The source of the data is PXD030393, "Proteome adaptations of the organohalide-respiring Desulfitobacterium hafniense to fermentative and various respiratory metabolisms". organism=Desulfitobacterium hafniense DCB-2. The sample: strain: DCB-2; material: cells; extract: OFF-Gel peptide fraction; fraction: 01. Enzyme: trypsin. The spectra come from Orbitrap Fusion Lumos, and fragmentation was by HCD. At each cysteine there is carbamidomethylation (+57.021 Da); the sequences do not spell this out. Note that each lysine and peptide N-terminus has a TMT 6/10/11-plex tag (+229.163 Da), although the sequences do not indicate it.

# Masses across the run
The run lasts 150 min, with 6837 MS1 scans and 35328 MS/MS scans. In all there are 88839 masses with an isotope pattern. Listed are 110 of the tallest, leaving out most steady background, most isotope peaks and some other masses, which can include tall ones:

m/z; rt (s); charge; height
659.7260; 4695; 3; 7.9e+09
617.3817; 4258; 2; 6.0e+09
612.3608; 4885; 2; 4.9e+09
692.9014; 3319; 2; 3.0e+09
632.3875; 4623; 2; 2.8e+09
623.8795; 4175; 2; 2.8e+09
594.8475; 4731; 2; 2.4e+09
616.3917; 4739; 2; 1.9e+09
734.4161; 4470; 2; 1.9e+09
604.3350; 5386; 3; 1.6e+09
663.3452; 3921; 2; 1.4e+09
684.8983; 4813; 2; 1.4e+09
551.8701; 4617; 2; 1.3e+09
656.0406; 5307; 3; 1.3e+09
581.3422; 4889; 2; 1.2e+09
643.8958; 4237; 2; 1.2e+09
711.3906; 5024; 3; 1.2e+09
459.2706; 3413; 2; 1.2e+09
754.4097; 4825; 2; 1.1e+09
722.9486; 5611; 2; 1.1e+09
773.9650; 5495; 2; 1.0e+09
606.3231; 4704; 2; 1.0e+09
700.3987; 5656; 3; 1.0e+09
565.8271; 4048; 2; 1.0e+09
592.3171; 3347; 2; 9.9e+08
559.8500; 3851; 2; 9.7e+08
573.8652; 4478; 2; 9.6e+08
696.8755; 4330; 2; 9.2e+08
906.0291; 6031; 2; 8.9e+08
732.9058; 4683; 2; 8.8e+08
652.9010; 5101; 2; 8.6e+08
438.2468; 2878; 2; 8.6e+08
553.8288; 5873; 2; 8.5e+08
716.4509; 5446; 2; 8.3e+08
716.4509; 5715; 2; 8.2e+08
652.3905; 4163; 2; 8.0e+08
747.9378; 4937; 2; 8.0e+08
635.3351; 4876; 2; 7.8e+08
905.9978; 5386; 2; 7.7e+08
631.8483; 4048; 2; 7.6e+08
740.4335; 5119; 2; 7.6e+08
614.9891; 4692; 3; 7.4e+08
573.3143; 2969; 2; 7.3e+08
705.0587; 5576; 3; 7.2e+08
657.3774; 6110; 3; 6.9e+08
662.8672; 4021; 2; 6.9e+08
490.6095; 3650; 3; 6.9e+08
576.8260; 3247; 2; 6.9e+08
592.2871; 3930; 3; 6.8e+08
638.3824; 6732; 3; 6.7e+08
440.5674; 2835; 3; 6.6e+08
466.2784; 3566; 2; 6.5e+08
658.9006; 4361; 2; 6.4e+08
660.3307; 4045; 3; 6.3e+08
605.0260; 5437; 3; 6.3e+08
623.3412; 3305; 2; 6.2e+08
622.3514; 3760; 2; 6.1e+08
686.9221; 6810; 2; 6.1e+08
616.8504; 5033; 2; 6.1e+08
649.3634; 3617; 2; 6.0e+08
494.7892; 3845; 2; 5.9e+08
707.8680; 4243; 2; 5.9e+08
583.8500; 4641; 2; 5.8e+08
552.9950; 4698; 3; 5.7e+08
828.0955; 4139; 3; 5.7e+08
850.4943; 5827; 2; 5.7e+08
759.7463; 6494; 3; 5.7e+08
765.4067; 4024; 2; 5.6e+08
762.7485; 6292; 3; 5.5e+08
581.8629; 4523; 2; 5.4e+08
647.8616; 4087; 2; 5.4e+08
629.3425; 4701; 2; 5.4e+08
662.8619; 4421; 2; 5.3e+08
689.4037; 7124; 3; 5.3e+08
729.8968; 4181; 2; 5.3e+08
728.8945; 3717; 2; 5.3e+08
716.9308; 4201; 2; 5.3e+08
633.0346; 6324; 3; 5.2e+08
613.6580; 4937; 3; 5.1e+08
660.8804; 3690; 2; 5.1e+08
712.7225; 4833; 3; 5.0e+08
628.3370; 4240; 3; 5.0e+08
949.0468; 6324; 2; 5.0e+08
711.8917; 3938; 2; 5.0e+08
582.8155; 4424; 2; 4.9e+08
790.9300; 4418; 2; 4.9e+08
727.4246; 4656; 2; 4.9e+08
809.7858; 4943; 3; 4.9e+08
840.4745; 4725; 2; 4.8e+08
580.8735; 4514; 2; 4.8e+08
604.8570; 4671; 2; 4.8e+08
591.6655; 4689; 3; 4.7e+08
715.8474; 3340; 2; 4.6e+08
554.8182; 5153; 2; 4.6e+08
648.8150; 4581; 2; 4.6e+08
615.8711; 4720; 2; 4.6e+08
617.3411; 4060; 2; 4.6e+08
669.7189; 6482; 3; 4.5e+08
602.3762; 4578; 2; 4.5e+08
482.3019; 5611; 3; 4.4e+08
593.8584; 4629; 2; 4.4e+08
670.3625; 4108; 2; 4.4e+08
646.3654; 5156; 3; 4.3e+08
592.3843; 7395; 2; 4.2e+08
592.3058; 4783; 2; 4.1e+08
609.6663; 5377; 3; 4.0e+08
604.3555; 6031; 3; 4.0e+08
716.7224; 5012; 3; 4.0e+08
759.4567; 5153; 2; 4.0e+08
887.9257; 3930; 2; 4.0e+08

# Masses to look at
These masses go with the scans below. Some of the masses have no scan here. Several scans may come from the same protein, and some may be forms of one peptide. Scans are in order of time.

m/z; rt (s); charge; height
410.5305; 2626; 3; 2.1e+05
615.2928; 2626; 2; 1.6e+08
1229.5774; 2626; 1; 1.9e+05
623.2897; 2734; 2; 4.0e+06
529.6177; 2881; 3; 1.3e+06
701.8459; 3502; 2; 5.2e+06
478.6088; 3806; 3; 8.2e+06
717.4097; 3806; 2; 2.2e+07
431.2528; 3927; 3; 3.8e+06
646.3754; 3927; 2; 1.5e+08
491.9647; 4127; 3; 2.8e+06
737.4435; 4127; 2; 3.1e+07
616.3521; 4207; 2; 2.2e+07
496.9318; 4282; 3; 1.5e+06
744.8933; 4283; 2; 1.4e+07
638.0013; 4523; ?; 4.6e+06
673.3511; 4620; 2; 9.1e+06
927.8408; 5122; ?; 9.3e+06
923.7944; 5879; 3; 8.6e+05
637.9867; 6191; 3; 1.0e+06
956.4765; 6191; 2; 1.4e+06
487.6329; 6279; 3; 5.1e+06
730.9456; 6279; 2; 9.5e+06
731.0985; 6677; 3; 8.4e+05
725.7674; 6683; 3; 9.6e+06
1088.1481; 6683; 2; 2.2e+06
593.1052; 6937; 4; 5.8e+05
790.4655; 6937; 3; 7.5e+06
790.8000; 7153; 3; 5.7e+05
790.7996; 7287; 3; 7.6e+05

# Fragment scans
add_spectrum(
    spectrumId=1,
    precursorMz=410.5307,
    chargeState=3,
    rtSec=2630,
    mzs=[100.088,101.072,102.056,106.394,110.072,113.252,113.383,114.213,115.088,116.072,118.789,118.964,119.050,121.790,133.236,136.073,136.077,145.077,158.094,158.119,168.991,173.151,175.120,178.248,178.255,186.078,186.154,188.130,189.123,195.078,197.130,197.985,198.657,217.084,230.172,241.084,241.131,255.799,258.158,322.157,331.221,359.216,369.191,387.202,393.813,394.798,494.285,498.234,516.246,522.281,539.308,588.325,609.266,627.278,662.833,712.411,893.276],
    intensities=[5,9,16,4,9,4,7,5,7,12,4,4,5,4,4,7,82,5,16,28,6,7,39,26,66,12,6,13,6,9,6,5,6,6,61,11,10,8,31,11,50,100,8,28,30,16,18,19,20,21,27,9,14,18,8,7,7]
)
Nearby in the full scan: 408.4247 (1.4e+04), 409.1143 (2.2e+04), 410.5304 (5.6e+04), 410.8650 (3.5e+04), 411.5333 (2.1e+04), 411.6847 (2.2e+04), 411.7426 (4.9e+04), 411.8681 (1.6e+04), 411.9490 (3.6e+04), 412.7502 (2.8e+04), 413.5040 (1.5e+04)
Hits:
1. EYQEEM[+15.9949]R, good, 90%
Protein: ATP synthase subunit b (atpF, Q24MN7)
Ions assigned:
| m/z | ion |
|---|---|
| 101.072 | immonium Q |
| 102.056 | immonium E |
| 136.077 | immonium Y |
| 158.094 | y(1)-NH3 |
| 175.120 | y(1) |
| 230.172 | tag ion |
| 258.158 | y(2)-CH4SO |
| 322.157 | y(2) |
| 331.221 | a(1) |
| 359.216 | b(1) |
| 387.202 | y(3)-CH4SO |
| 494.285 | a(2) |
| 522.281 | b(2) |

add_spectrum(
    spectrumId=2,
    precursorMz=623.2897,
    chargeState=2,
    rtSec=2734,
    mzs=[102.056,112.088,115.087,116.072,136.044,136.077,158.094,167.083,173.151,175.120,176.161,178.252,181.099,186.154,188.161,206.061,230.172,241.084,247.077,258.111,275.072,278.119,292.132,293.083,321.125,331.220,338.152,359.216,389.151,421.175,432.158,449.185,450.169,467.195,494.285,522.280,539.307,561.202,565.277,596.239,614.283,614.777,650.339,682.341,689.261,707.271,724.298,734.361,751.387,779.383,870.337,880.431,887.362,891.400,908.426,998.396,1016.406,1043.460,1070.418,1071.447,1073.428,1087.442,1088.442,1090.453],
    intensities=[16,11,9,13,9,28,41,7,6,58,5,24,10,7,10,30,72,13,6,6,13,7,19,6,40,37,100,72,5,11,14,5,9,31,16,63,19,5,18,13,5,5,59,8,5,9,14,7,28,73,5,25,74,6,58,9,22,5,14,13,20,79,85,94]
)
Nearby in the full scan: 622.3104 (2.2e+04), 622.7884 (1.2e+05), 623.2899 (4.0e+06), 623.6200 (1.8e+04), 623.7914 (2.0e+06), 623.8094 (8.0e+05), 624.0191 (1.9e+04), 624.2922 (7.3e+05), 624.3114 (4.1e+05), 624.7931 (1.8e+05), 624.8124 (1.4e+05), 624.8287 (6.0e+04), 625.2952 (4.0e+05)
Compared with scan 1, the neutral mass is about 15.99 Da heavier. The peaks in common include scan 1's b(1), b(2) and y(1). Shifted by that mass: that scan's y(2) to 338.152.
Hits:
1. EYQEEM[+31.9898]R, good, 90%
Protein: ATP synthase subunit b (atpF, Q24MN7)
Ions assigned:
| m/z | ion |
|---|---|
| 102.056 | immonium E |
| 112.088 | immonium R-NH3 |
| 136.077 | immonium Y |
| 158.094 | y(1)-NH3 |
| 175.120 | y(1) |
| 230.172 | tag ion |
| 258.111 | int QE |
| 275.072 | int EM[+31.9898]-H2O |
| 292.132 | int YQ |
| 293.083 | int EM[+31.9898] |
| 321.125 | y(2)-NH3 |
| 331.220 | a(1) |
| 338.152 | y(2) |
| 359.216 | b(1) |
| 421.175 | int YQE |
| 449.185 | y(3)-H2O |
| 450.169 | y(3)-NH3 |
| 467.195 | y(3) |
| 494.285 | a(2) |
| 522.280 | b(2) |
| 596.239 | y(4) |
| 614.283 | precursor-H2O^2 |
| 614.777 | precursor-NH3^2 |
| 650.339 | b(3) |
| 707.271 | y(5)-NH3 |
| 724.298 | y(5) |
| 751.387 | a(4) |
| 779.383 | b(4) |
| 870.337 | y(6)-NH3 |
| 880.431 | a(5) |
| 887.362 | y(6) |
| 891.400 | b(5)-NH3 |
| 908.426 | b(5) |

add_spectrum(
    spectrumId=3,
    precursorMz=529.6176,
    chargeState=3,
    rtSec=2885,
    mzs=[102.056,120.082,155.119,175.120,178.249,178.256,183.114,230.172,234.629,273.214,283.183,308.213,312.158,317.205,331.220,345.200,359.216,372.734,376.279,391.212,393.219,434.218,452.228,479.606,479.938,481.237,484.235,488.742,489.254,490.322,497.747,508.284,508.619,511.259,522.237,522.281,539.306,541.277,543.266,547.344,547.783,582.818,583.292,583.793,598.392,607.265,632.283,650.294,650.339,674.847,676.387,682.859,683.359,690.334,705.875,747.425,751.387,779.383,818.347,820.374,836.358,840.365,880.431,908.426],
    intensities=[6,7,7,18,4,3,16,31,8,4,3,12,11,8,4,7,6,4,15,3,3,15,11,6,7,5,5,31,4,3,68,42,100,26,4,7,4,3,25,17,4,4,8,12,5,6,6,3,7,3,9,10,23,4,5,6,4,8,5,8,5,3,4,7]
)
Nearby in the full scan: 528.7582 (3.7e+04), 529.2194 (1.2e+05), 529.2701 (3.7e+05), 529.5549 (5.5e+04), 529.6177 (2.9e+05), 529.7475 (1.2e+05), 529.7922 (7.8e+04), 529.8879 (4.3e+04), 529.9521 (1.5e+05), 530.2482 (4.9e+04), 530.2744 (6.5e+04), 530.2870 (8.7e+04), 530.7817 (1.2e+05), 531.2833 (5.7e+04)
Compared with scan 2, the neutral mass is about 341.27 Da heavier. Shared peaks include scan 2's b(1), b(2), b(3), b(4) and b(5).
Hits:
1. EYQEEM[+15.9949]RK, good, 90%
Protein: ATP synthase subunit b (atpF, Q24MN7)
Ions assigned:
| m/z | ion |
|---|---|
| 102.056 | immonium E |
| 230.172 | tag ion |
| 331.220 | a(1) |
| 359.216 | b(1) |
| 376.279 | y(1) |
| 508.284 | precursor-CH4SO^3 |
| 522.281 | b(2) |
| 650.339 | b(3) |
| 751.387 | a(4) |
| 779.383 | b(4) |
| 880.431 | a(5) |
| 908.426 | b(5) |

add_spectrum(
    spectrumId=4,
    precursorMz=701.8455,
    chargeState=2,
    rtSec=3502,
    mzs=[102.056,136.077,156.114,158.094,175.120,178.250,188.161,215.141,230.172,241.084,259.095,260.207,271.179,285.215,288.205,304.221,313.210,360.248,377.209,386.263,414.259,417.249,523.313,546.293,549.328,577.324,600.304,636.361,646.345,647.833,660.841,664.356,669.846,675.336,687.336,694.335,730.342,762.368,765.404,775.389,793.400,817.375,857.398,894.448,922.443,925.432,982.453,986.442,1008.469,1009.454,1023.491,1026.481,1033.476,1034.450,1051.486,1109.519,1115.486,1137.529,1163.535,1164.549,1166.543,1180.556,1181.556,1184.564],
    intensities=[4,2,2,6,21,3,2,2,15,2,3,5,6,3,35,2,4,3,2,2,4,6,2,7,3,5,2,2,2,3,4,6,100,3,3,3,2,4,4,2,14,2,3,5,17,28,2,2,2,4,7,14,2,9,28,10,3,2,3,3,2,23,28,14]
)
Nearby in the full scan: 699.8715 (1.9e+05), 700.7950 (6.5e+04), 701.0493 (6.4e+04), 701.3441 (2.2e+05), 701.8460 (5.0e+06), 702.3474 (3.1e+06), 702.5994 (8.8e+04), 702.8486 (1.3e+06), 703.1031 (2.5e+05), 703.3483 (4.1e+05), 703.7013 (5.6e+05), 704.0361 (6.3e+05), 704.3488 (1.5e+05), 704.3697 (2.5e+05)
Hits:
1. M[+15.9949]TYSEEEIR, firm, 99%
Protein: 3-isopropylmalate dehydrogenase (leuB, Q24XT2)
Ions assigned:
| m/z | ion |
|---|---|
| 102.056 | immonium E |
| 136.077 | immonium Y |
| 158.094 | y(1)-NH3 |
| 175.120 | y(1) |
| 230.172 | tag ion |
| 271.179 | y(2)-NH3 |
| 288.205 | y(2) |
| 377.209 | b(1) |
| 414.259 | b(2)-CH4SO |
| 417.249 | y(3) |
| 546.293 | y(4) |
| 577.324 | b(3)-CH4SO |
| 664.356 | b(4)-CH4SO |
| 669.846 | precursor-CH4SO^2 |
| 675.336 | y(5) |
| 762.368 | y(6) |
| 793.400 | b(5)-CH4SO |
| 857.398 | b(5) |
| 922.443 | b(6)-CH4SO |
| 925.432 | y(7) |
| 986.442 | b(6) |
| 1008.469 | y(8)-H2O |
| 1009.454 | y(8)-NH3 |
| 1026.481 | y(8) |
| 1051.486 | b(7)-CH4SO |
| 1115.486 | b(7) |

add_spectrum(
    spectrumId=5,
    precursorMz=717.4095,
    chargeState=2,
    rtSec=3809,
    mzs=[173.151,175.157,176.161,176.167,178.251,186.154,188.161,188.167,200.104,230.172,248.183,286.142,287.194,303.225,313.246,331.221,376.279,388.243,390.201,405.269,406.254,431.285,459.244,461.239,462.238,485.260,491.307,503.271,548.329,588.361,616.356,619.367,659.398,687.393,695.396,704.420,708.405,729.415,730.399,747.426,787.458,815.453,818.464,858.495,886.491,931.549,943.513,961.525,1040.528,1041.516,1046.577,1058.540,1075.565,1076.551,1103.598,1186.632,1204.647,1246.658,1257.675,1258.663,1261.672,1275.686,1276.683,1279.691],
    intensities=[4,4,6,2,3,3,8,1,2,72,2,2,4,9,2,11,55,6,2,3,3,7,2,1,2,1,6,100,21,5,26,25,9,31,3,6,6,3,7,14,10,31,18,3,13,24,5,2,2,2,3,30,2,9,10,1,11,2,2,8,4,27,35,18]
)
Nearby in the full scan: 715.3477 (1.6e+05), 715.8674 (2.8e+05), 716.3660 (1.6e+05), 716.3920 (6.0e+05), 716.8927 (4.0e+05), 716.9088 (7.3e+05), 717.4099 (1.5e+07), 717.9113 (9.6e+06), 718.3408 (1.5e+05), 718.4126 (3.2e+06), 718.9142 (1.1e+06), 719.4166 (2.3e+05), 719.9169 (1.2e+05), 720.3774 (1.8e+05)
Hits:
1. TGDLAQAGDK, firm, 99%
Protein: 3-isopropylmalate dehydrogenase (leuB, Q24XT2)
Ions assigned:
| m/z | ion |
|---|---|
| 200.104 | int AQ |
| 230.172 | tag ion |
| 286.142 | int GDL |
| 303.225 | a(1) |
| 331.221 | b(1) |
| 376.279 | y(1) |
| 388.243 | b(2) |
| 485.260 | b(3)-H2O |
| 491.307 | y(2) |
| 503.271 | b(3) |
| 548.329 | y(3) |
| 588.361 | a(4) |
| 616.356 | b(4) |
| 619.367 | y(4) |
| 659.398 | a(5) |
| 687.393 | b(5) |
| 708.405 | precursor-H2O^2 |
| 729.415 | y(5)-H2O |
| 730.399 | y(5)-NH3 |
| 747.426 | y(5) |
| 787.458 | a(6) |
| 815.453 | b(6) |
| 818.464 | y(6) |
| 858.495 | a(7) |
| 886.491 | b(7) |
| 931.549 | y(7) |
| 943.513 | b(8) |
| 1040.528 | b(9)-H2O |
| 1041.516 | b(9)-NH3 |
| 1046.577 | y(8) |
| 1058.540 | b(9) |
| 1103.598 | y(9) |

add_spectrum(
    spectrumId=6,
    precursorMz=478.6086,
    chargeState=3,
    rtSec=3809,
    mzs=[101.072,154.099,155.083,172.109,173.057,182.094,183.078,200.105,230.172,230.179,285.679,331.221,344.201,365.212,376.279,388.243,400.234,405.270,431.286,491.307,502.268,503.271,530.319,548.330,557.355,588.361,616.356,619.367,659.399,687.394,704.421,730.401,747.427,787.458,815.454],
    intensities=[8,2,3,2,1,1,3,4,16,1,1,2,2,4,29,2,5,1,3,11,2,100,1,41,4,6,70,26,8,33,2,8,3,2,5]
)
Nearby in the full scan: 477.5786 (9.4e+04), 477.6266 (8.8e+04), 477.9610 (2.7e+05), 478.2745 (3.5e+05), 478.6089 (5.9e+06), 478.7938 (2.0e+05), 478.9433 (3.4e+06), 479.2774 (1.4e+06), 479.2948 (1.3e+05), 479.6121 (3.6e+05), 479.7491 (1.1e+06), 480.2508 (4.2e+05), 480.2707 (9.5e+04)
Same neutral mass as scan 5, at another charge and at about the same time. The peaks in common include scan 5's b(4), b(5), b(6), y(1), y(2), y(3), y(4) and y(5).
Hits:
1. TGDLAQAGDK, firm, 99%
Protein: 3-isopropylmalate dehydrogenase (leuB, Q24XT2)
Ions assigned:
| m/z | ion |
|---|---|
| 101.072 | immonium Q |
| 172.109 | int AQ-CO |
| 173.057 | int GD |
| 200.105 | int AQ |
| 230.172 | tag ion |
| 331.221 | b(1) |
| 365.212 | y(5)-H2O^2 |
| 376.279 | y(1) |
| 388.243 | b(2) |
| 491.307 | y(2) |
| 503.271 | b(3) |
| 530.319 | y(3)-H2O |
| 548.330 | y(3) |
| 588.361 | a(4) |
| 616.356 | b(4) |
| 619.367 | y(4) |
| 659.399 | a(5) |
| 687.394 | b(5) |
| 730.401 | y(5)-NH3 |
| 747.427 | y(5) |
| 787.458 | a(6) |
| 815.454 | b(6) |

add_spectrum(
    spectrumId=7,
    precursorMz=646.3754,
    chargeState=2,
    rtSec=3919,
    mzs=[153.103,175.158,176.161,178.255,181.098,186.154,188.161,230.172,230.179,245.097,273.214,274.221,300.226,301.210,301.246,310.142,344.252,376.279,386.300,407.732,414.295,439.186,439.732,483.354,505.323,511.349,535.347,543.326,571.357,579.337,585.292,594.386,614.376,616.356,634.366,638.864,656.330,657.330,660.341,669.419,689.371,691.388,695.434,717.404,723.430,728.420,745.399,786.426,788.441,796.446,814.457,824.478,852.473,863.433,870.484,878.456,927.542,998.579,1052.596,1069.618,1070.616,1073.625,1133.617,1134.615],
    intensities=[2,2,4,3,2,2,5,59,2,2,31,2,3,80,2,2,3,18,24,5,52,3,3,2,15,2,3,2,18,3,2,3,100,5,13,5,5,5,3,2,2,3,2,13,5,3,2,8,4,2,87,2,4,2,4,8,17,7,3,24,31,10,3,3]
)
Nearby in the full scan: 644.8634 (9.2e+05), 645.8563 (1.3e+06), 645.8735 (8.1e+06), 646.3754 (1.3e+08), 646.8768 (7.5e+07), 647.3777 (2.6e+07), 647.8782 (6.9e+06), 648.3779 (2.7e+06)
Hits:
1. ALPM[+15.9949]EEK, firm, 99%
Protein: Co-chaperonin GroES (groES, B8FNT6)
Ions assigned:
| m/z | ion |
|---|---|
| 230.172 | tag ion |
| 273.214 | a(1) |
| 301.210 | b(1) |
| 376.279 | y(1) |
| 386.300 | a(2) |
| 407.732 | y(5)-CH4SO^2 |
| 414.295 | b(2) |
| 439.732 | y(5)^2 |
| 483.354 | a(3) |
| 505.323 | y(2) |
| 511.349 | b(3) |
| 594.386 | b(4)-CH4SO |
| 614.376 | precursor-CH4SO^2 |
| 616.356 | y(3)-H2O |
| 634.366 | y(3) |
| 717.404 | y(4)-CH4SO |
| 723.430 | b(5)-CH4SO |
| 814.457 | y(5)-CH4SO |
| 852.473 | b(6)-CH4SO |
| 878.456 | y(5) |
| 927.542 | y(6)-CH4SO |

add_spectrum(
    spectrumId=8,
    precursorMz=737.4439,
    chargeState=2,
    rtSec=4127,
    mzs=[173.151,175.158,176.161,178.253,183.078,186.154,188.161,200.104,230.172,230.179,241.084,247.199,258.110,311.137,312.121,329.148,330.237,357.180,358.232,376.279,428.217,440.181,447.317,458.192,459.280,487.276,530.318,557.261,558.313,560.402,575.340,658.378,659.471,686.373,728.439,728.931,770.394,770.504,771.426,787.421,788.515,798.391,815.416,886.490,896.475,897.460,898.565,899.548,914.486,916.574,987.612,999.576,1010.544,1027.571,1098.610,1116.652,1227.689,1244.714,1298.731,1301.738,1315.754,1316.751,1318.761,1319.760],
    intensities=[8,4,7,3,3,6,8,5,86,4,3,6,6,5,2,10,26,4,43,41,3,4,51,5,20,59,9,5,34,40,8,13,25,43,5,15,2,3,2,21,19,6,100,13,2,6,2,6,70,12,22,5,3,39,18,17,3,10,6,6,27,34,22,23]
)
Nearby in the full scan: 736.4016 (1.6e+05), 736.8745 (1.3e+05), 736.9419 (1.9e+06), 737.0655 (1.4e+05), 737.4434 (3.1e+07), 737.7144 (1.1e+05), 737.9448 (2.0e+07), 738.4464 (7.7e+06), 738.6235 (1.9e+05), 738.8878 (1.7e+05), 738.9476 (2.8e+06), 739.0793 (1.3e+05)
Hits:
1. QEAQEVIAK, firm, 99%
Protein: ATP synthase subunit b (atpF, Q24MN7)
Ions assigned:
| m/z | ion |
|---|---|
| 200.104 | int AQ |
| 230.172 | tag ion |
| 258.110 | int QE |
| 311.137 | int EAQ-H2O |
| 329.148 | int EAQ |
| 330.237 | y(4)^2 |
| 357.180 | int QEV |
| 358.232 | b(1) |
| 376.279 | y(1) |
| 428.217 | int AQEV |
| 447.317 | y(2) |
| 458.192 | int EAQE |
| 459.280 | a(2) |
| 487.276 | b(2) |
| 530.318 | a(3) |
| 558.313 | b(3) |
| 560.402 | y(3) |
| 658.378 | a(4) |
| 659.471 | y(4) |
| 686.373 | b(4) |
| 728.439 | precursor-H2O^2 |
| 728.931 | precursor-NH3^2 |
| 770.504 | y(5)-H2O |
| 787.421 | a(5) |
| 788.515 | y(5) |
| 798.391 | b(5)-NH3 |
| 815.416 | b(5) |
| 886.490 | a(6) |
| 896.475 | b(6)-H2O |
| 897.460 | b(6)-NH3 |
| 898.565 | y(6)-H2O |
| 899.548 | y(6)-NH3 |
| 914.486 | b(6) |
| 916.574 | y(6) |
| 987.612 | y(7) |
| 999.576 | a(7) |
| 1010.544 | b(7)-NH3 |
| 1027.571 | b(7) |
| 1098.610 | b(8) |
| 1116.652 | y(8) |

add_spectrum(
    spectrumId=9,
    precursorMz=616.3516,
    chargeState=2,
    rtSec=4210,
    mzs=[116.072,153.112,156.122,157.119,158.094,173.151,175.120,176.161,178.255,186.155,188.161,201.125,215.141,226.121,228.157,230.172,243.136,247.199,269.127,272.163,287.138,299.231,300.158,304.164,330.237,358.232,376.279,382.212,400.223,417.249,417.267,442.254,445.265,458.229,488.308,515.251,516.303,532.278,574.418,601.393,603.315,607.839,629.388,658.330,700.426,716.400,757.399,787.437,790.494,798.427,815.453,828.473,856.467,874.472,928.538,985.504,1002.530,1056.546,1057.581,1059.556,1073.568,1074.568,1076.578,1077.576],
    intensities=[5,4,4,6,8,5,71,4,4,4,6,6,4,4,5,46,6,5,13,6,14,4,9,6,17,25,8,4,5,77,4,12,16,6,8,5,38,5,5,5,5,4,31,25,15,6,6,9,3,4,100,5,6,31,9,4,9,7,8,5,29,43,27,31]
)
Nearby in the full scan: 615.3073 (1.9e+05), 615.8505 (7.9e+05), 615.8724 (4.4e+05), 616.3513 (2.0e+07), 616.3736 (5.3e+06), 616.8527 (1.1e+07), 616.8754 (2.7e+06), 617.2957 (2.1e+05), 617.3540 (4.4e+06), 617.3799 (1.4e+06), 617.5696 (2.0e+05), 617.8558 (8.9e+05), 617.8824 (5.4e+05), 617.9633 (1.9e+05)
Hits:
1. QSALADIER, firm, 99%
Protein: ATP synthase subunit b (atpF, Q24MN7)
Ions assigned:
| m/z | ion |
|---|---|
| 158.094 | y(1)-NH3 |
| 175.120 | y(1) |
| 215.141 | int IE-CO |
| 230.172 | tag ion |
| 243.136 | int IE |
| 272.163 | int SAL |
| 287.138 | y(2)-NH3 |
| 300.158 | int LAD |
| 304.164 | y(2) |
| 330.237 | a(1) |
| 358.232 | b(1) |
| 400.223 | y(3)-NH3 |
| 417.249 | y(3) |
| 417.267 | a(2) |
| 445.265 | b(2) |
| 488.308 | a(3) |
| 515.251 | y(4)-NH3 |
| 516.303 | b(3) |
| 532.278 | y(4) |
| 601.393 | a(4) |
| 603.315 | y(5) |
| 607.839 | precursor-NH3^2 |
| 629.388 | b(4) |
| 700.426 | b(5) |
| 716.400 | y(6) |
| 787.437 | y(7) |
| 798.427 | b(6)-NH3 |
| 815.453 | b(6) |
| 856.467 | y(8)-H2O |
| 874.472 | y(8) |
| 928.538 | b(7) |
| 1057.581 | b(8) |

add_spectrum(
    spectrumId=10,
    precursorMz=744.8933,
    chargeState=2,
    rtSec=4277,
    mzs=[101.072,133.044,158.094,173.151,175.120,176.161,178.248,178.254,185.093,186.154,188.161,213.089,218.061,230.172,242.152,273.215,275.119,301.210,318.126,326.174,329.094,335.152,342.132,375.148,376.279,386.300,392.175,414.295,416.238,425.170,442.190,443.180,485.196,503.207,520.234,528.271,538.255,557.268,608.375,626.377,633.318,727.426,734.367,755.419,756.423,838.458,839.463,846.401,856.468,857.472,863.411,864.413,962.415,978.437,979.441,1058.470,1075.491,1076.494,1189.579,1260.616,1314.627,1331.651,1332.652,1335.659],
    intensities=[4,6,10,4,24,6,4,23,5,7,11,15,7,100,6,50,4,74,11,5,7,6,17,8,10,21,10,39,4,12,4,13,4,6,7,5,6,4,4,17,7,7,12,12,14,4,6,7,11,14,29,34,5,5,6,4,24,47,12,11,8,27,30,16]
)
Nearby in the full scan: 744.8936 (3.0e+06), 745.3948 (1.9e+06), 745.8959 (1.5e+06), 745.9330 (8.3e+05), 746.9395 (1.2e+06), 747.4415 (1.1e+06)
Hits:
1. ALPDETLQGCR, firm, 99%
Protein: 3-isopropylmalate dehydrogenase (leuB, Q24XT2)
Ions assigned:
| m/z | ion |
|---|---|
| 101.072 | immonium Q |
| 133.044 | immonium C(cam) |
| 158.094 | y(1)-NH3 |
| 175.120 | y(1) |
| 185.093 | int PD-CO |
| 213.089 | int PD |
| 218.061 | int GC |
| 230.172 | tag ion |
| 242.152 | int LQ |
| 273.215 | a(1) |
| 301.210 | b(1) |
| 318.126 | y(2)-NH3 |
| 326.174 | int LPD |
| 335.152 | y(2) |
| 342.132 | int PDE |
| 375.148 | y(3)-NH3 |
| 386.300 | a(2) |
| 392.175 | y(3) |
| 414.295 | b(2) |
| 443.180 | int PDET |
| 503.207 | y(4)-NH3 |
| 520.234 | y(4) |
| 538.255 | y(9)^2 |
| 626.377 | b(4) |
| 633.318 | y(5) |
| 727.426 | a(5) |
| 734.367 | y(6) |
| 755.419 | b(5) |
| 838.458 | b(6)-H2O |
| 856.468 | b(6) |
| 863.411 | y(7) |
| 978.437 | y(8) |
| 979.441 | y(8) M+1 |
| 1058.470 | y(9)-NH3 |
| 1075.491 | y(9) |

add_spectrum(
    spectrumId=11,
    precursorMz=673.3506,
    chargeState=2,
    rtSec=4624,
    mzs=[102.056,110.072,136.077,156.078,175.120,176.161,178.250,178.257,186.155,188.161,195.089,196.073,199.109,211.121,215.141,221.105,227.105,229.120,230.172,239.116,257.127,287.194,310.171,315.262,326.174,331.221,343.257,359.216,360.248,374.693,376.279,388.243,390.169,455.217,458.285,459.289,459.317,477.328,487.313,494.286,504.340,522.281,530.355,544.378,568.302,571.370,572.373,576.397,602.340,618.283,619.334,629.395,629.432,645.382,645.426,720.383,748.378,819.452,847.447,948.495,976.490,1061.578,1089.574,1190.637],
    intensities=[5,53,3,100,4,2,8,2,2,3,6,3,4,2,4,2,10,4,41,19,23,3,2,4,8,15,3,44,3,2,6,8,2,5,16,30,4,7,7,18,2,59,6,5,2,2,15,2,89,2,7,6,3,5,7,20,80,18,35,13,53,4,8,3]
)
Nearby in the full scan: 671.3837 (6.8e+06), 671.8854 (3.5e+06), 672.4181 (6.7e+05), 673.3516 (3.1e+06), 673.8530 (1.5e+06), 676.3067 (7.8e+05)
Hits:
1. EYPEVELTH, firm, 99%
Protein: 3-isopropylmalate dehydrogenase (leuB, Q24XT2)
Ions assigned:
| m/z | ion |
|---|---|
| 102.056 | immonium E |
| 110.072 | immonium H |
| 136.077 | immonium Y |
| 156.078 | y(1) |
| 199.109 | int PE-CO |
| 215.141 | int LT |
| 227.105 | int PE |
| 229.120 | int EV |
| 230.172 | tag ion |
| 239.116 | y(2)-H2O |
| 257.127 | y(2) |
| 326.174 | int PEV |
| 331.221 | a(1) |
| 359.216 | b(1) |
| 390.169 | int YPE |
| 455.217 | int PEVE |
| 494.286 | a(2) |
| 522.281 | b(2) |
| 568.302 | int PEVEL |
| 619.334 | b(3) |
| 720.383 | a(4) |
| 748.378 | b(4) |
| 819.452 | a(5) |
| 847.447 | b(5) |
| 948.495 | a(6) |
| 976.490 | b(6) |
| 1061.578 | a(7) |
| 1089.574 | b(7) |

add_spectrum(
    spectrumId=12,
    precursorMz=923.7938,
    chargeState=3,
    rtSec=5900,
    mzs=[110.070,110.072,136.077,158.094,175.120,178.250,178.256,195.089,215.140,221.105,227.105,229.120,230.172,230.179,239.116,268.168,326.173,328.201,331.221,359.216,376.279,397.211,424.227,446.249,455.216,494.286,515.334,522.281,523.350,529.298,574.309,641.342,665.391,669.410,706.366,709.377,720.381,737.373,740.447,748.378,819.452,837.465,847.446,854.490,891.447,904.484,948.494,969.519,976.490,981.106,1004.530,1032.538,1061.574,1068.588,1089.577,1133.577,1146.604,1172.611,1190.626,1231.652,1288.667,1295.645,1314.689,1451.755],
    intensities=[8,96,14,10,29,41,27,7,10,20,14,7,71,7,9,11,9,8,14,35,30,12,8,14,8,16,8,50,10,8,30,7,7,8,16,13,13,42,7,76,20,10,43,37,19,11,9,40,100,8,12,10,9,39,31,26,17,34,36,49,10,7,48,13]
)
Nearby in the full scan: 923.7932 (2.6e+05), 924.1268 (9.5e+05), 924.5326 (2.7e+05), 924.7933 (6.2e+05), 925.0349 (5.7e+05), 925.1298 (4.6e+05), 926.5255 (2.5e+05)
Against scan 11, the neutral mass is about 1423.67 Da heavier. Recurring here: scan 11's b(1), b(2), b(4), b(5), b(6) and b(7).
Hits:
1. EYPEVELTHM[+15.9949]YVDNAAM[+15.9949]QLVR, firm, 99%
Protein: 3-isopropylmalate dehydrogenase (leuB, Q24XT2)
Ions assigned:
| m/z | ion |
|---|---|
| 110.072 | immonium H |
| 136.077 | immonium Y |
| 158.094 | y(1)-NH3 |
| 175.120 | y(1) |
| 215.140 | int LT |
| 221.105 | int TH-H2O |
| 227.105 | int PE |
| 229.120 | int EV |
| 230.172 | tag ion |
| 239.116 | int TH |
| 326.173 | int PEV |
| 331.221 | a(1) |
| 359.216 | b(1) |
| 455.216 | int PEVE |
| 494.286 | a(2) |
| 515.334 | y(4) |
| 522.281 | b(2) |
| 669.410 | y(6)-CH4SO |
| 720.381 | a(4) |
| 740.447 | y(7)-CH4SO |
| 748.378 | b(4) |
| 819.452 | a(5) |
| 847.446 | b(5) |
| 854.490 | y(8)-CH4SO |
| 948.494 | a(6) |
| 969.519 | y(9)-CH4SO |
| 976.490 | b(6) |
| 1061.574 | a(7) |
| 1068.588 | y(10)-CH4SO |
| 1089.577 | b(7) |
| 1172.611 | b(8)-H2O |
| 1190.626 | b(8) |
| 1231.652 | y(11)-CH4SO |
| 1295.645 | y(11) |

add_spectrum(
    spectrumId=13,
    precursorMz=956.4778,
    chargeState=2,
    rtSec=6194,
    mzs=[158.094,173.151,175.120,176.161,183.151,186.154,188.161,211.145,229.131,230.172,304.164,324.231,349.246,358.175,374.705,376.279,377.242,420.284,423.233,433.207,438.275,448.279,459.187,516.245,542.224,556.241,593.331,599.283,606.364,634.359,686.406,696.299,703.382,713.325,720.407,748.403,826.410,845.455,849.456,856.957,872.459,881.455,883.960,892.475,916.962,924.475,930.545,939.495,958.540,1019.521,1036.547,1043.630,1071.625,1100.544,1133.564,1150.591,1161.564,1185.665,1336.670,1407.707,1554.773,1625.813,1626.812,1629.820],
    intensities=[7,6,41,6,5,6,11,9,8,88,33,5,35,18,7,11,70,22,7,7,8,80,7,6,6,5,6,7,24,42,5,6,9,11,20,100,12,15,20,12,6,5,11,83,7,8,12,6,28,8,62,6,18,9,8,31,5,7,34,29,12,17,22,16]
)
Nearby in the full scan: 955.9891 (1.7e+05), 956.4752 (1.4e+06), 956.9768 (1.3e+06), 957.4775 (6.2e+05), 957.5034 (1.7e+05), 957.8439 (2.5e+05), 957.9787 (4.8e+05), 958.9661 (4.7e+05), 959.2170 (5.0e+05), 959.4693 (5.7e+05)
Hits:
1. FAWNPLINM[+15.9949]M[+15.9949]EER, firm, 99%
Protein: ATP synthase subunit b (atpF, Q24MN7)
Ions assigned:
| m/z | ion |
|---|---|
| 158.094 | y(1)-NH3 |
| 175.120 | y(1) |
| 183.151 | int PL-CO |
| 211.145 | int PL |
| 230.172 | tag ion |
| 304.164 | y(2) |
| 324.231 | int PLI |
| 349.246 | a(1) |
| 377.242 | b(1) |
| 420.284 | a(2) |
| 433.207 | y(3) |
| 438.275 | int NPLI |
| 448.279 | b(2) |
| 516.245 | y(4)-CH4SO |
| 606.364 | a(3) |
| 634.359 | b(3) |
| 720.407 | a(4) |
| 748.403 | b(4) |
| 845.455 | b(5) |
| 924.475 | precursor-CH4SO^2 |
| 930.545 | a(6) |
| 958.540 | b(6) |
| 1043.630 | a(7) |
| 1071.625 | b(7) |
| 1100.544 | y(9)-CH4SO |
| 1185.665 | b(8) |

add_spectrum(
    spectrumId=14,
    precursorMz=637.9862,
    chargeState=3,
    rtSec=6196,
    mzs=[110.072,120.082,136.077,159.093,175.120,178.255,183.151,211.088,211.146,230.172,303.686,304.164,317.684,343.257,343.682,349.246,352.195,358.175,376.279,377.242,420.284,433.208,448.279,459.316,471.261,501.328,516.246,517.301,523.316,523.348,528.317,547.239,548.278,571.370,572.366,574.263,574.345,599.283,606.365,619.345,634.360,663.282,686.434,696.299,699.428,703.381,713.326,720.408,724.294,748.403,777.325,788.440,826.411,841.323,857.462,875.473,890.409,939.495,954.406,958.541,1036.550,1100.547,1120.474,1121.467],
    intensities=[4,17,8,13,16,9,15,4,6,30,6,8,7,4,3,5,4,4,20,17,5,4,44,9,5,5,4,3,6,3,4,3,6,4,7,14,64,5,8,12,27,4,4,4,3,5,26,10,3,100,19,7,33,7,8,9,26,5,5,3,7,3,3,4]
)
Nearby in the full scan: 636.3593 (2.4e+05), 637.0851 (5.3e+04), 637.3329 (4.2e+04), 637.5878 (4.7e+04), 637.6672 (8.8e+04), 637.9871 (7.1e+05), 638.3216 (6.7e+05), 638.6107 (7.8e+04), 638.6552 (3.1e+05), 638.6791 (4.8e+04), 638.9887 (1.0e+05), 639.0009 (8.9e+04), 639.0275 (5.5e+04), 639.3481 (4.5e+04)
Same neutral mass as scan 13, in a different charge state and at about the same time. The peaks in common include scan 13's b(1), b(2), b(3), b(4), b(6), y(1), y(2) and y(3).
Hits:
1. FAWNPLINM[+15.9949]M[+15.9949]EER, firm, 99%
Protein: ATP synthase subunit b (atpF, Q24MN7)
Ions assigned:
| m/z | ion |
|---|---|
| 120.082 | immonium F |
| 159.093 | immonium W |
| 175.120 | y(1) |
| 230.172 | tag ion |
| 304.164 | y(2) |
| 349.246 | a(1) |
| 377.242 | b(1) |
| 420.284 | a(2) |
| 433.208 | y(3) |
| 448.279 | b(2) |
| 516.246 | y(4)-CH4SO |
| 574.263 | y(9)-NH3^2 |
| 606.365 | a(3) |
| 634.360 | b(3) |
| 663.282 | y(5)-CH4SO |
| 720.408 | a(4) |
| 748.403 | b(4) |
| 777.325 | y(6)-CH4SO |
| 841.323 | y(6) |
| 890.409 | y(7)-CH4SO |
| 954.406 | y(7) |
| 958.541 | b(6) |
| 1100.547 | y(9)-CH4SO |

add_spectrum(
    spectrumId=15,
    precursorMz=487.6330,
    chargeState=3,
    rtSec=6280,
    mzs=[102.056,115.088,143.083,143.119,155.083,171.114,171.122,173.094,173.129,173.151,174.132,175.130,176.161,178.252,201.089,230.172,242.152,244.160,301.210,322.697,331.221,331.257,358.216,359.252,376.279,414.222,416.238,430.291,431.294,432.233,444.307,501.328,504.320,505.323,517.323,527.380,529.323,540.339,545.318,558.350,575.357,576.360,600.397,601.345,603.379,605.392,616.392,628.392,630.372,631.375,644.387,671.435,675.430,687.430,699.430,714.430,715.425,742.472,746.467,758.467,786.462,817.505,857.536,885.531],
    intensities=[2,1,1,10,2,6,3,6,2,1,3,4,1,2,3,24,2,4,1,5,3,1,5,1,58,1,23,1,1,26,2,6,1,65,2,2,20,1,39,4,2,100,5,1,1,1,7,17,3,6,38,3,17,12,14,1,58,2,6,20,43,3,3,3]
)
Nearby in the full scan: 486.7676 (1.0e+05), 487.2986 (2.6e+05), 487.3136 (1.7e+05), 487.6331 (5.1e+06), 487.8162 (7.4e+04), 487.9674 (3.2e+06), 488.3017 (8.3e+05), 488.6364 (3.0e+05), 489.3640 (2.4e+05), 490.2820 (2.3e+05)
Hits:
1. ADLSVAVAEK, firm, 98%
Protein: ATP synthase subunit b (atpF, Q24MN7)
Ions assigned:
| m/z | ion |
|---|---|
| 102.056 | immonium E |
| 143.119 | int VA-CO |
| 171.114 | int VA |
| 173.094 | int AE-CO |
| 201.089 | int AE |
| 230.172 | tag ion |
| 242.152 | int AVA |
| 244.160 | y(2)-H2O^2 |
| 301.210 | b(1) |
| 359.252 | y(1)-NH3 |
| 376.279 | y(1) |
| 416.238 | b(2) |
| 501.328 | a(3) |
| 505.323 | y(2) |
| 529.323 | b(3) |
| 558.350 | y(3)-H2O |
| 576.360 | y(3) |
| 675.430 | y(4) |
| 687.430 | a(5) |
| 715.425 | b(5) |
| 746.467 | y(5) |
| 758.467 | a(6) |
| 786.462 | b(6) |
| 857.536 | a(7) |
| 885.531 | b(7) |

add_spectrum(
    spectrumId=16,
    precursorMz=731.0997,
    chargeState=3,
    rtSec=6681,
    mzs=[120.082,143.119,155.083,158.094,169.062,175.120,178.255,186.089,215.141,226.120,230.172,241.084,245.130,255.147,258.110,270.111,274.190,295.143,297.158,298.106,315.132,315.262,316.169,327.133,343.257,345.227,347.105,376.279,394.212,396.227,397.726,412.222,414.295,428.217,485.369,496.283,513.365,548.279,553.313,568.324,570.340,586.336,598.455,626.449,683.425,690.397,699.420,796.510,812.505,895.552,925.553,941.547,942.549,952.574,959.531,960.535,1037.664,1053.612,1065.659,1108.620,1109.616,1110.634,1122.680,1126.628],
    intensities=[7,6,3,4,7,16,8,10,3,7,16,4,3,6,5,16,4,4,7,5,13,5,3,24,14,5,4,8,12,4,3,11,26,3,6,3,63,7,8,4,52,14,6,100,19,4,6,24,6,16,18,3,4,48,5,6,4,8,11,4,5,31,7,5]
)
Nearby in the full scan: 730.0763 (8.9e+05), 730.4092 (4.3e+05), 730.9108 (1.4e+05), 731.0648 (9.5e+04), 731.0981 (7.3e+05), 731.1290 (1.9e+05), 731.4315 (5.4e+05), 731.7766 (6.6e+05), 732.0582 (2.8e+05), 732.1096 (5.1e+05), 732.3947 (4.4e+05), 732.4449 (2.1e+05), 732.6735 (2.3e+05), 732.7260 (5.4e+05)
Hits: no confident match

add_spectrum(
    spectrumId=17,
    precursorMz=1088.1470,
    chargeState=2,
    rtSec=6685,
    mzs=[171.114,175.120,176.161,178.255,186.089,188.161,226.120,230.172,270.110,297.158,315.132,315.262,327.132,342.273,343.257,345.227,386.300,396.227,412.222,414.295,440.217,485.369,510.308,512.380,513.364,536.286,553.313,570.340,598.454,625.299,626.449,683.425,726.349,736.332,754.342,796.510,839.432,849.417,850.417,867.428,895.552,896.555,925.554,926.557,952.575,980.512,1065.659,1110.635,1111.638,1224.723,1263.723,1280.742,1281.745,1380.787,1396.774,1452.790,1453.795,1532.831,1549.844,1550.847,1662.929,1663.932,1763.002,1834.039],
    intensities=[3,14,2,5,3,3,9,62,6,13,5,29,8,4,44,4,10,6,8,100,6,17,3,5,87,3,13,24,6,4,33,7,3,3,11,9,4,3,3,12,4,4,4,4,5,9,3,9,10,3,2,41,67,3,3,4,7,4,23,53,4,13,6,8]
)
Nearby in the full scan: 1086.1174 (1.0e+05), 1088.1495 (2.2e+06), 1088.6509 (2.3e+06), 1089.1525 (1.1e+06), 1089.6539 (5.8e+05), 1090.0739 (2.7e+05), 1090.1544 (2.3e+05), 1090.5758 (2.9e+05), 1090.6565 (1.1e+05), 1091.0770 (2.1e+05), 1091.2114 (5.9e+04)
Hits:
1. IAVLPGDGIGQEIIPQAVR, firm, 99%
Protein: 3-isopropylmalate dehydrogenase (leuB, Q24XT2)
Ions assigned:
| m/z | ion |
|---|---|
| 171.114 | int AV |
| 175.120 | y(1) |
| 186.089 | int GQ |
| 226.120 | int PQ |
| 230.172 | tag ion |
| 270.110 | int PGD |
| 297.158 | int PQA |
| 315.132 | int GQE |
| 315.262 | a(1) |
| 327.132 | int PGDG |
| 343.257 | b(1) |
| 345.227 | y(3) |
| 386.300 | a(2) |
| 396.227 | int PQAV |
| 414.295 | b(2) |
| 440.217 | int PGDGI |
| 485.369 | a(3) |
| 513.364 | b(3) |
| 553.313 | y(5)-NH3 |
| 570.340 | y(5) |
| 598.454 | a(4) |
| 626.449 | b(4) |
| 683.425 | y(6) |
| 796.510 | y(7) |
| 895.552 | b(7) |
| 896.555 | b(7) M+1 |
| 925.554 | y(8) |
| 926.557 | y(8) M+1 |
| 952.575 | b(8) |
| 1065.659 | b(9) |
| 1110.635 | y(10) |
| 1111.638 | y(10) M+1 |
| 1263.723 | y(12)-NH3 |
| 1280.742 | y(12) |
| 1452.790 | y(14) |
| 1532.831 | y(15)-NH3 |
| 1549.844 | y(15) |
| 1662.929 | y(16) |

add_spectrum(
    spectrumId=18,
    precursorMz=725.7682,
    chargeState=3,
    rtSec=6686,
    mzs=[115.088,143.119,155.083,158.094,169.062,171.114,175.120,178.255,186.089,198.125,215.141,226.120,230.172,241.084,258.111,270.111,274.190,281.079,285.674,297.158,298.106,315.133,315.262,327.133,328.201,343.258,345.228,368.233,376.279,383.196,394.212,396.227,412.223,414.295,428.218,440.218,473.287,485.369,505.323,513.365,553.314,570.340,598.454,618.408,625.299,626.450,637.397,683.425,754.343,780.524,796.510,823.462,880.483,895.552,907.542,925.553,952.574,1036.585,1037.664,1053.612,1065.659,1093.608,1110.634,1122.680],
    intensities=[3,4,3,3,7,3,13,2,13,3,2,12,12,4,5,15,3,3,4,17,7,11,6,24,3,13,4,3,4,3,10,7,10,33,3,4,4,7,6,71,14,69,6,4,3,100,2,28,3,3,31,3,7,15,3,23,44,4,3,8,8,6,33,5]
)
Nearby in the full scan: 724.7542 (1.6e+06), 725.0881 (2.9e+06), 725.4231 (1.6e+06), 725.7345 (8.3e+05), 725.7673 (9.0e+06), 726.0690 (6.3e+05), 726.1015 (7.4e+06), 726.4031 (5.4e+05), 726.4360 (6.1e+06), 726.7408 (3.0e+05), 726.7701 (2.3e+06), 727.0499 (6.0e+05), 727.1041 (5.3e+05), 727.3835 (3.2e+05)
Same neutral mass as scan 17, at another charge and at about the same time. Recurring here: scan 17's b(9), y(1), y(3), y(5), y(6), y(7), y(8) and y(10).
Hits:
1. IAVLPGDGIGQEIIPQAVR, firm, 99%
Protein: 3-isopropylmalate dehydrogenase (leuB, Q24XT2)
Ions assigned:
| m/z | ion |
|---|---|
| 143.119 | int AV-CO |
| 155.083 | int PG |
| 158.094 | y(1)-NH3 |
| 171.114 | int AV |
| 175.120 | y(1) |
| 186.089 | int GQ |
| 198.125 | int PQ-CO |
| 226.120 | int PQ |
| 230.172 | tag ion |
| 258.111 | int QE |
| 270.111 | int PGD |
| 274.190 | y(2) |
| 285.674 | y(5)^2 |
| 297.158 | int PQA |
| 315.133 | int GQE |
| 315.262 | a(1) |
| 327.133 | int PGDG |
| 328.201 | y(3)-NH3 |
| 343.258 | b(1) |
| 345.228 | y(3) |
| 383.196 | int LPGD |
| 396.227 | int PQAV |
| 414.295 | b(2) |
| 428.218 | int IGQE |
| 440.218 | int PGDGI |
| 473.287 | y(4) |
| 485.369 | a(3) |
| 513.365 | b(3) |
| 553.314 | y(5)-NH3 |
| 570.340 | y(5) |
| 598.454 | a(4) |
| 626.450 | b(4) |
| 683.425 | y(6) |
| 780.524 | b(6) |
| 796.510 | y(7) |
| 823.462 | y(16)-NH3^2 |
| 895.552 | b(7) |
| 907.542 | y(8)-H2O |
| 925.553 | y(8) |
| 952.574 | b(8) |
| 1036.585 | y(9)-NH3 |
| 1037.664 | a(9) |
| 1053.612 | y(9) |
| 1065.659 | b(9) |
| 1093.608 | y(10)-NH3 |
| 1110.634 | y(10) |
| 1122.680 | b(10) |

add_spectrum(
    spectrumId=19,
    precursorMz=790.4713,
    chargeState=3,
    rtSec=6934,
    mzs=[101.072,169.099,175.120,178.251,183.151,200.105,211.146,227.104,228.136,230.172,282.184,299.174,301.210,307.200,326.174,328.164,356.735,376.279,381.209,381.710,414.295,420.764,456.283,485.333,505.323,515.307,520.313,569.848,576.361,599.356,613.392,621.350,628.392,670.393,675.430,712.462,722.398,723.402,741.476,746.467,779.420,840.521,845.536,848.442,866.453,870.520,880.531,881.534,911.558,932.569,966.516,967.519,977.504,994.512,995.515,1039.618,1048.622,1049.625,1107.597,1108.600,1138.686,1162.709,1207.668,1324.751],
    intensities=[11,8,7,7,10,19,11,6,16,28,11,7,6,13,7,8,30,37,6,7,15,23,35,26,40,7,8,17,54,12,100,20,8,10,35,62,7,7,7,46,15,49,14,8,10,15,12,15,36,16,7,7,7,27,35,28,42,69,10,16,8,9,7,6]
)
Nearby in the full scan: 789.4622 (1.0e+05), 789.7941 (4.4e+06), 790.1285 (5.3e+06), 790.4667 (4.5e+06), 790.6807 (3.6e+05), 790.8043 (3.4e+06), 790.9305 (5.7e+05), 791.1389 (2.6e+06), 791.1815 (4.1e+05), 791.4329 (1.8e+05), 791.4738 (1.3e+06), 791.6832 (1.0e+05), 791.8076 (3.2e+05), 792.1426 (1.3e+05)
Compared with scan 15, this peptide measures about 908.51 Da heavier. Recurring here: scan 15's b(1), y(1), y(2), y(3), y(4) and y(5). Moved by the same mass: that scan's b(2) to 1324.751 (b(11) here).
Hits:
1. AIAQVQAQVADLSVAVAEK, firm, 99%
Protein: ATP synthase subunit b (atpF, Q24MN7)
Ions assigned:
| m/z | ion |
|---|---|
| 101.072 | immonium Q |
| 200.105 | int AQ |
| 228.136 | int QV |
| 230.172 | tag ion |
| 299.174 | int AQV |
| 301.210 | b(1) |
| 328.164 | int QAQ |
| 376.279 | y(1) |
| 414.295 | b(2) |
| 485.333 | b(3) |
| 505.323 | y(2) |
| 576.361 | y(3) |
| 613.392 | b(4) |
| 675.430 | y(4) |
| 712.462 | b(5) |
| 746.467 | y(5) |
| 840.521 | b(6) |
| 845.536 | y(6) |
| 911.558 | b(7) |
| 932.569 | y(7) |
| 1039.618 | b(8) |
| 1138.686 | b(9) |
| 1324.751 | b(11) |
Probably mixed in: YIDTGSQLVIPAPLAPEVVR/3 at m/z 789.79, with y(1) 175.120, y(5) 599.356, b(3) 621.350, y(6) 670.393, b(4) 722.398, b(5) 779.420, b(6) 866.453, y(8) 880.531, b(7) 994.512, y(10) 1048.622, b(8) 1107.597

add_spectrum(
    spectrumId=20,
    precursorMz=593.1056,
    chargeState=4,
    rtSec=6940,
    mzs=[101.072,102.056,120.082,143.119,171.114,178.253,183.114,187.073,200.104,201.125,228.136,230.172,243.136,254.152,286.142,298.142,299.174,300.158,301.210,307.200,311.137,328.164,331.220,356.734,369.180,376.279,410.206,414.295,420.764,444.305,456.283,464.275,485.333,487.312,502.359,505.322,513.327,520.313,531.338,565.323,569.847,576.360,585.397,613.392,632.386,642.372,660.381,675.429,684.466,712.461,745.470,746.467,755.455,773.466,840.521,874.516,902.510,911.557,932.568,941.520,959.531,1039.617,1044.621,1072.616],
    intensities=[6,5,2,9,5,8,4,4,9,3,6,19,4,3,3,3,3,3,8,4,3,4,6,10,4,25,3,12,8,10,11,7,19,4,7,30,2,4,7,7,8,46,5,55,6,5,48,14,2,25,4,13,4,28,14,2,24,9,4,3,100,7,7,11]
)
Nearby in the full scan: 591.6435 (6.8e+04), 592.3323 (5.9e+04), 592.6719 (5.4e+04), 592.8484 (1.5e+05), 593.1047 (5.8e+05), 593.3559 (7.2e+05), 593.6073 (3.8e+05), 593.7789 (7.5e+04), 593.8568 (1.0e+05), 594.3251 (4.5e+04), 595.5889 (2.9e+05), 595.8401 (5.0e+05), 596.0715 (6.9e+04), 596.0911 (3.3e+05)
Same neutral mass as scan 19, at another charge and at about the same time. Shared peaks include that scan's b(7), b(8), y(1), y(2), y(3), y(4), y(5) and y(7).
Hits:
1. AIAQVQAQVADLSVAVAEK, firm, 99%
Protein: ATP synthase subunit b (atpF, Q24MN7)
Ions assigned:
| m/z | ion |
|---|---|
| 101.072 | immonium Q |
| 102.056 | immonium E |
| 230.172 | tag ion |
| 286.142 | int VAD |
| 299.174 | int AQV |
| 300.158 | int ADL |
| 301.210 | b(1) |
| 328.164 | int QAQ |
| 376.279 | y(1) |
| 414.295 | b(2) |
| 485.333 | b(3) |
| 487.312 | y(2)-H2O |
| 505.322 | y(2) |
| 576.360 | y(3) |
| 585.397 | a(4) |
| 613.392 | b(4) |
| 675.429 | y(4) |
| 684.466 | a(5) |
| 712.461 | b(5) |
| 746.467 | y(5) |
| 840.521 | b(6) |
| 911.557 | b(7) |
| 932.568 | y(7) |
| 1039.617 | b(8) |

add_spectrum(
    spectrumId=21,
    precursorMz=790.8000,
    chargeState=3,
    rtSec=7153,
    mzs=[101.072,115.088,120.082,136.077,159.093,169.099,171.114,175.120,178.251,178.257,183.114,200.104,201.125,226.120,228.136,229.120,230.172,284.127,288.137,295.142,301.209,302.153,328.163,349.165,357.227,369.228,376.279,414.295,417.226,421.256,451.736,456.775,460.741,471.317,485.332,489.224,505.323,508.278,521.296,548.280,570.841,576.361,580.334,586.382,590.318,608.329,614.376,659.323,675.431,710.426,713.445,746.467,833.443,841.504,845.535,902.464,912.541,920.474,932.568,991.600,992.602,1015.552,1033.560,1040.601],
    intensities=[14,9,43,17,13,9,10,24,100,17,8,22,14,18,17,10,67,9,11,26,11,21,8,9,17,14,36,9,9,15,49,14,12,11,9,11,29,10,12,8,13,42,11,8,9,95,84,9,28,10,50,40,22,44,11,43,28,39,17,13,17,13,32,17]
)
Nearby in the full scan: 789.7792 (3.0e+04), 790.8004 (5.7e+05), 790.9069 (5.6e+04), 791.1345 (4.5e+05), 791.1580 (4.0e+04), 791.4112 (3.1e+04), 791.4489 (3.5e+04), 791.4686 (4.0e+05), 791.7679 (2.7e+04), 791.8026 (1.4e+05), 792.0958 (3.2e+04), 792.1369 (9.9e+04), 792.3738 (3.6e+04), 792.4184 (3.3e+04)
Compared with scan 20, the neutral mass is about 0.98 Da heavier. The peaks in common include scan 20's b(2), b(3), y(1), y(2), y(3), y(4), y(5) and y(7). Shifted by that mass: that scan's b(4) to 614.376, b(5) to 713.445, b(6) to 841.504, b(7) to 912.541, b(8) to 1040.601.
Hits:
1. AIAQ[+0.9840]VQAQVADLSVAVAEK, firm, 99%
Protein: ATP synthase subunit b (atpF, Q24MN7)
Ions assigned:
| m/z | ion |
|---|---|
| 101.072 | immonium Q |
| 230.172 | tag ion |
| 301.209 | b(1) |
| 328.163 | int QAQ |
| 376.279 | y(1) |
| 414.295 | b(2) |
| 485.332 | b(3) |
| 505.323 | y(2) |
| 576.361 | y(3) |
| 586.382 | a(4) |
| 614.376 | b(4) |
| 675.431 | y(4) |
| 713.445 | b(5) |
| 746.467 | y(5) |
| 841.504 | b(6) |
| 845.535 | y(6) |
| 912.541 | b(7) |
| 932.568 | y(7) |
| 1040.601 | b(8) |

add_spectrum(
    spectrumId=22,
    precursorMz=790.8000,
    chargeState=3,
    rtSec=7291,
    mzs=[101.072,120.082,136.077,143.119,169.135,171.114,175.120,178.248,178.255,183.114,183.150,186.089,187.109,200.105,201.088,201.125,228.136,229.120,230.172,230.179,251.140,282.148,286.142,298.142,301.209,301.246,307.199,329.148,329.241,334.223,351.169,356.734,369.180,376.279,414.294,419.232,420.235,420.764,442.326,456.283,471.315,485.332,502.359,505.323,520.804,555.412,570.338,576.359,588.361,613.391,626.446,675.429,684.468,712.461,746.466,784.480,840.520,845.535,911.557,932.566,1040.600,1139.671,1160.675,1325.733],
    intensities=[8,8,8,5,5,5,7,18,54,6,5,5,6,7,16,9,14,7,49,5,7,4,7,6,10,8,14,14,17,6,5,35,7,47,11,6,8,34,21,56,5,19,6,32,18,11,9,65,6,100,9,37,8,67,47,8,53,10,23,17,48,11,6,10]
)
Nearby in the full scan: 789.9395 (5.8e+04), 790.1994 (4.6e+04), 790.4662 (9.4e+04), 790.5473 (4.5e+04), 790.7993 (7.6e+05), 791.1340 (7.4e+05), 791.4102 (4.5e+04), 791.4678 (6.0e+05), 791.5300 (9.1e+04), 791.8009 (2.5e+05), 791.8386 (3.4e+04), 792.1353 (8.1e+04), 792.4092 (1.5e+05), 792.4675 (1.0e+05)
The same precursor as scan 21, but 2 min later. A modification may sit on another residue here, which would move the fragments between the two sites. Shared peaks include scan 21's b(8), y(1), y(2), y(3), y(4), y(5), y(6) and y(7).
Hits:
1. AIAQVQAQ[+0.9840]VADLSVAVAEK, firm, 99%
Protein: ATP synthase subunit b (atpF, Q24MN7)
Ions assigned:
| m/z | ion |
|---|---|
| 101.072 | immonium Q |
| 143.119 | int VA-CO |
| 171.114 | int VA |
| 183.114 | int LS-H2O |
| 187.109 | int SV |
| 200.105 | int AQ |
| 201.088 | int AQ[+0.9840] |
| 201.125 | int LS |
| 228.136 | int QV |
| 229.120 | int Q[+0.9840]V |
| 230.172 | tag ion |
| 286.142 | int VAD |
| 301.209 | b(1) |
| 329.148 | int QAQ[+0.9840] |
| 376.279 | y(1) |
| 414.294 | b(2) |
| 485.332 | b(3) |
| 505.323 | y(2) |
| 576.359 | y(3) |
| 613.391 | b(4) |
| 675.429 | y(4) |
| 684.468 | a(5) |
| 712.461 | b(5) |
| 746.466 | y(5) |
| 840.520 | b(6) |
| 845.535 | y(6) |
| 911.557 | b(7) |
| 932.566 | y(7) |
| 1040.600 | b(8) |
| 1139.671 | b(9) |
| 1160.675 | y(9) |
| 1325.733 | b(11) |

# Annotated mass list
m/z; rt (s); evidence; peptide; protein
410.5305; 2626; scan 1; EYQEEM[+15.9949]R; atpF
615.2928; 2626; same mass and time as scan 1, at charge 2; EYQEEM[+15.9949]R; atpF
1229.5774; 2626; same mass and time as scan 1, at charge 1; EYQEEM[+15.9949]R; atpF
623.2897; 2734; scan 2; EYQEEM[+31.9898]R; atpF
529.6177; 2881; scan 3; EYQEEM[+15.9949]RK; atpF
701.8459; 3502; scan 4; M[+15.9949]TYSEEEIR; leuB
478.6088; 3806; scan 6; TGDLAQAGDK; leuB
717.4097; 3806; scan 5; TGDLAQAGDK; leuB
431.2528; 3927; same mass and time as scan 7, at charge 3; ALPM[+15.9949]EEK; groES
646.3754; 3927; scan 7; ALPM[+15.9949]EEK; groES
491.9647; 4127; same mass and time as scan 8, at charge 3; QEAQEVIAK; atpF
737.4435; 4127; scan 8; QEAQEVIAK; atpF
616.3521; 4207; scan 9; QSALADIER; atpF
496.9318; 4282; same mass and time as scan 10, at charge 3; ALPDETLQGCR; leuB
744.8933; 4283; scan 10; ALPDETLQGCR; leuB
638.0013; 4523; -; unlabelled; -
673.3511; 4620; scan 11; EYPEVELTH; leuB
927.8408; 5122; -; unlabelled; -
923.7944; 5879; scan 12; EYPEVELTHM[+15.9949]YVDNAAM[+15.9949]QLVR; leuB
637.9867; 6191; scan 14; FAWNPLINM[+15.9949]M[+15.9949]EER; atpF
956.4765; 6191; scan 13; FAWNPLINM[+15.9949]M[+15.9949]EER; atpF
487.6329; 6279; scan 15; ADLSVAVAEK; atpF
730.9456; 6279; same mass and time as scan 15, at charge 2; ADLSVAVAEK; atpF
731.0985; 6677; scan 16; unlabelled; -
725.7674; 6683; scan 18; IAVLPGDGIGQEIIPQAVR; leuB
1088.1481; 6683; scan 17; IAVLPGDGIGQEIIPQAVR; leuB
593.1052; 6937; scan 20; AIAQVQAQVADLSVAVAEK; atpF
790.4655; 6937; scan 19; AIAQVQAQVADLSVAVAEK; atpF
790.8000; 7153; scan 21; AIAQ[+0.9840]VQAQVADLSVAVAEK; atpF
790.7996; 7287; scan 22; AIAQVQAQ[+0.9840]VADLSVAVAEK; atpF

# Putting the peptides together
- Scans 1, 2, 3, 8, 9, 13, 14, 15, 19, 20, 21 and 22: 7 peptides of ATP synthase subunit b (atpF, Q24MN7). These scans cover residues 27-39, 63-70, 73-81, 106-114 and 119-137 of its 164 residues.
- Scans 4, 5, 6, 10, 11, 12, 17 and 18: 6 peptides of 3-isopropylmalate dehydrogenase (leuB, Q24XT2). These scans cover residues 4-22, 53-63, 158-166, 208-228 and 328-337 of its 352 residues.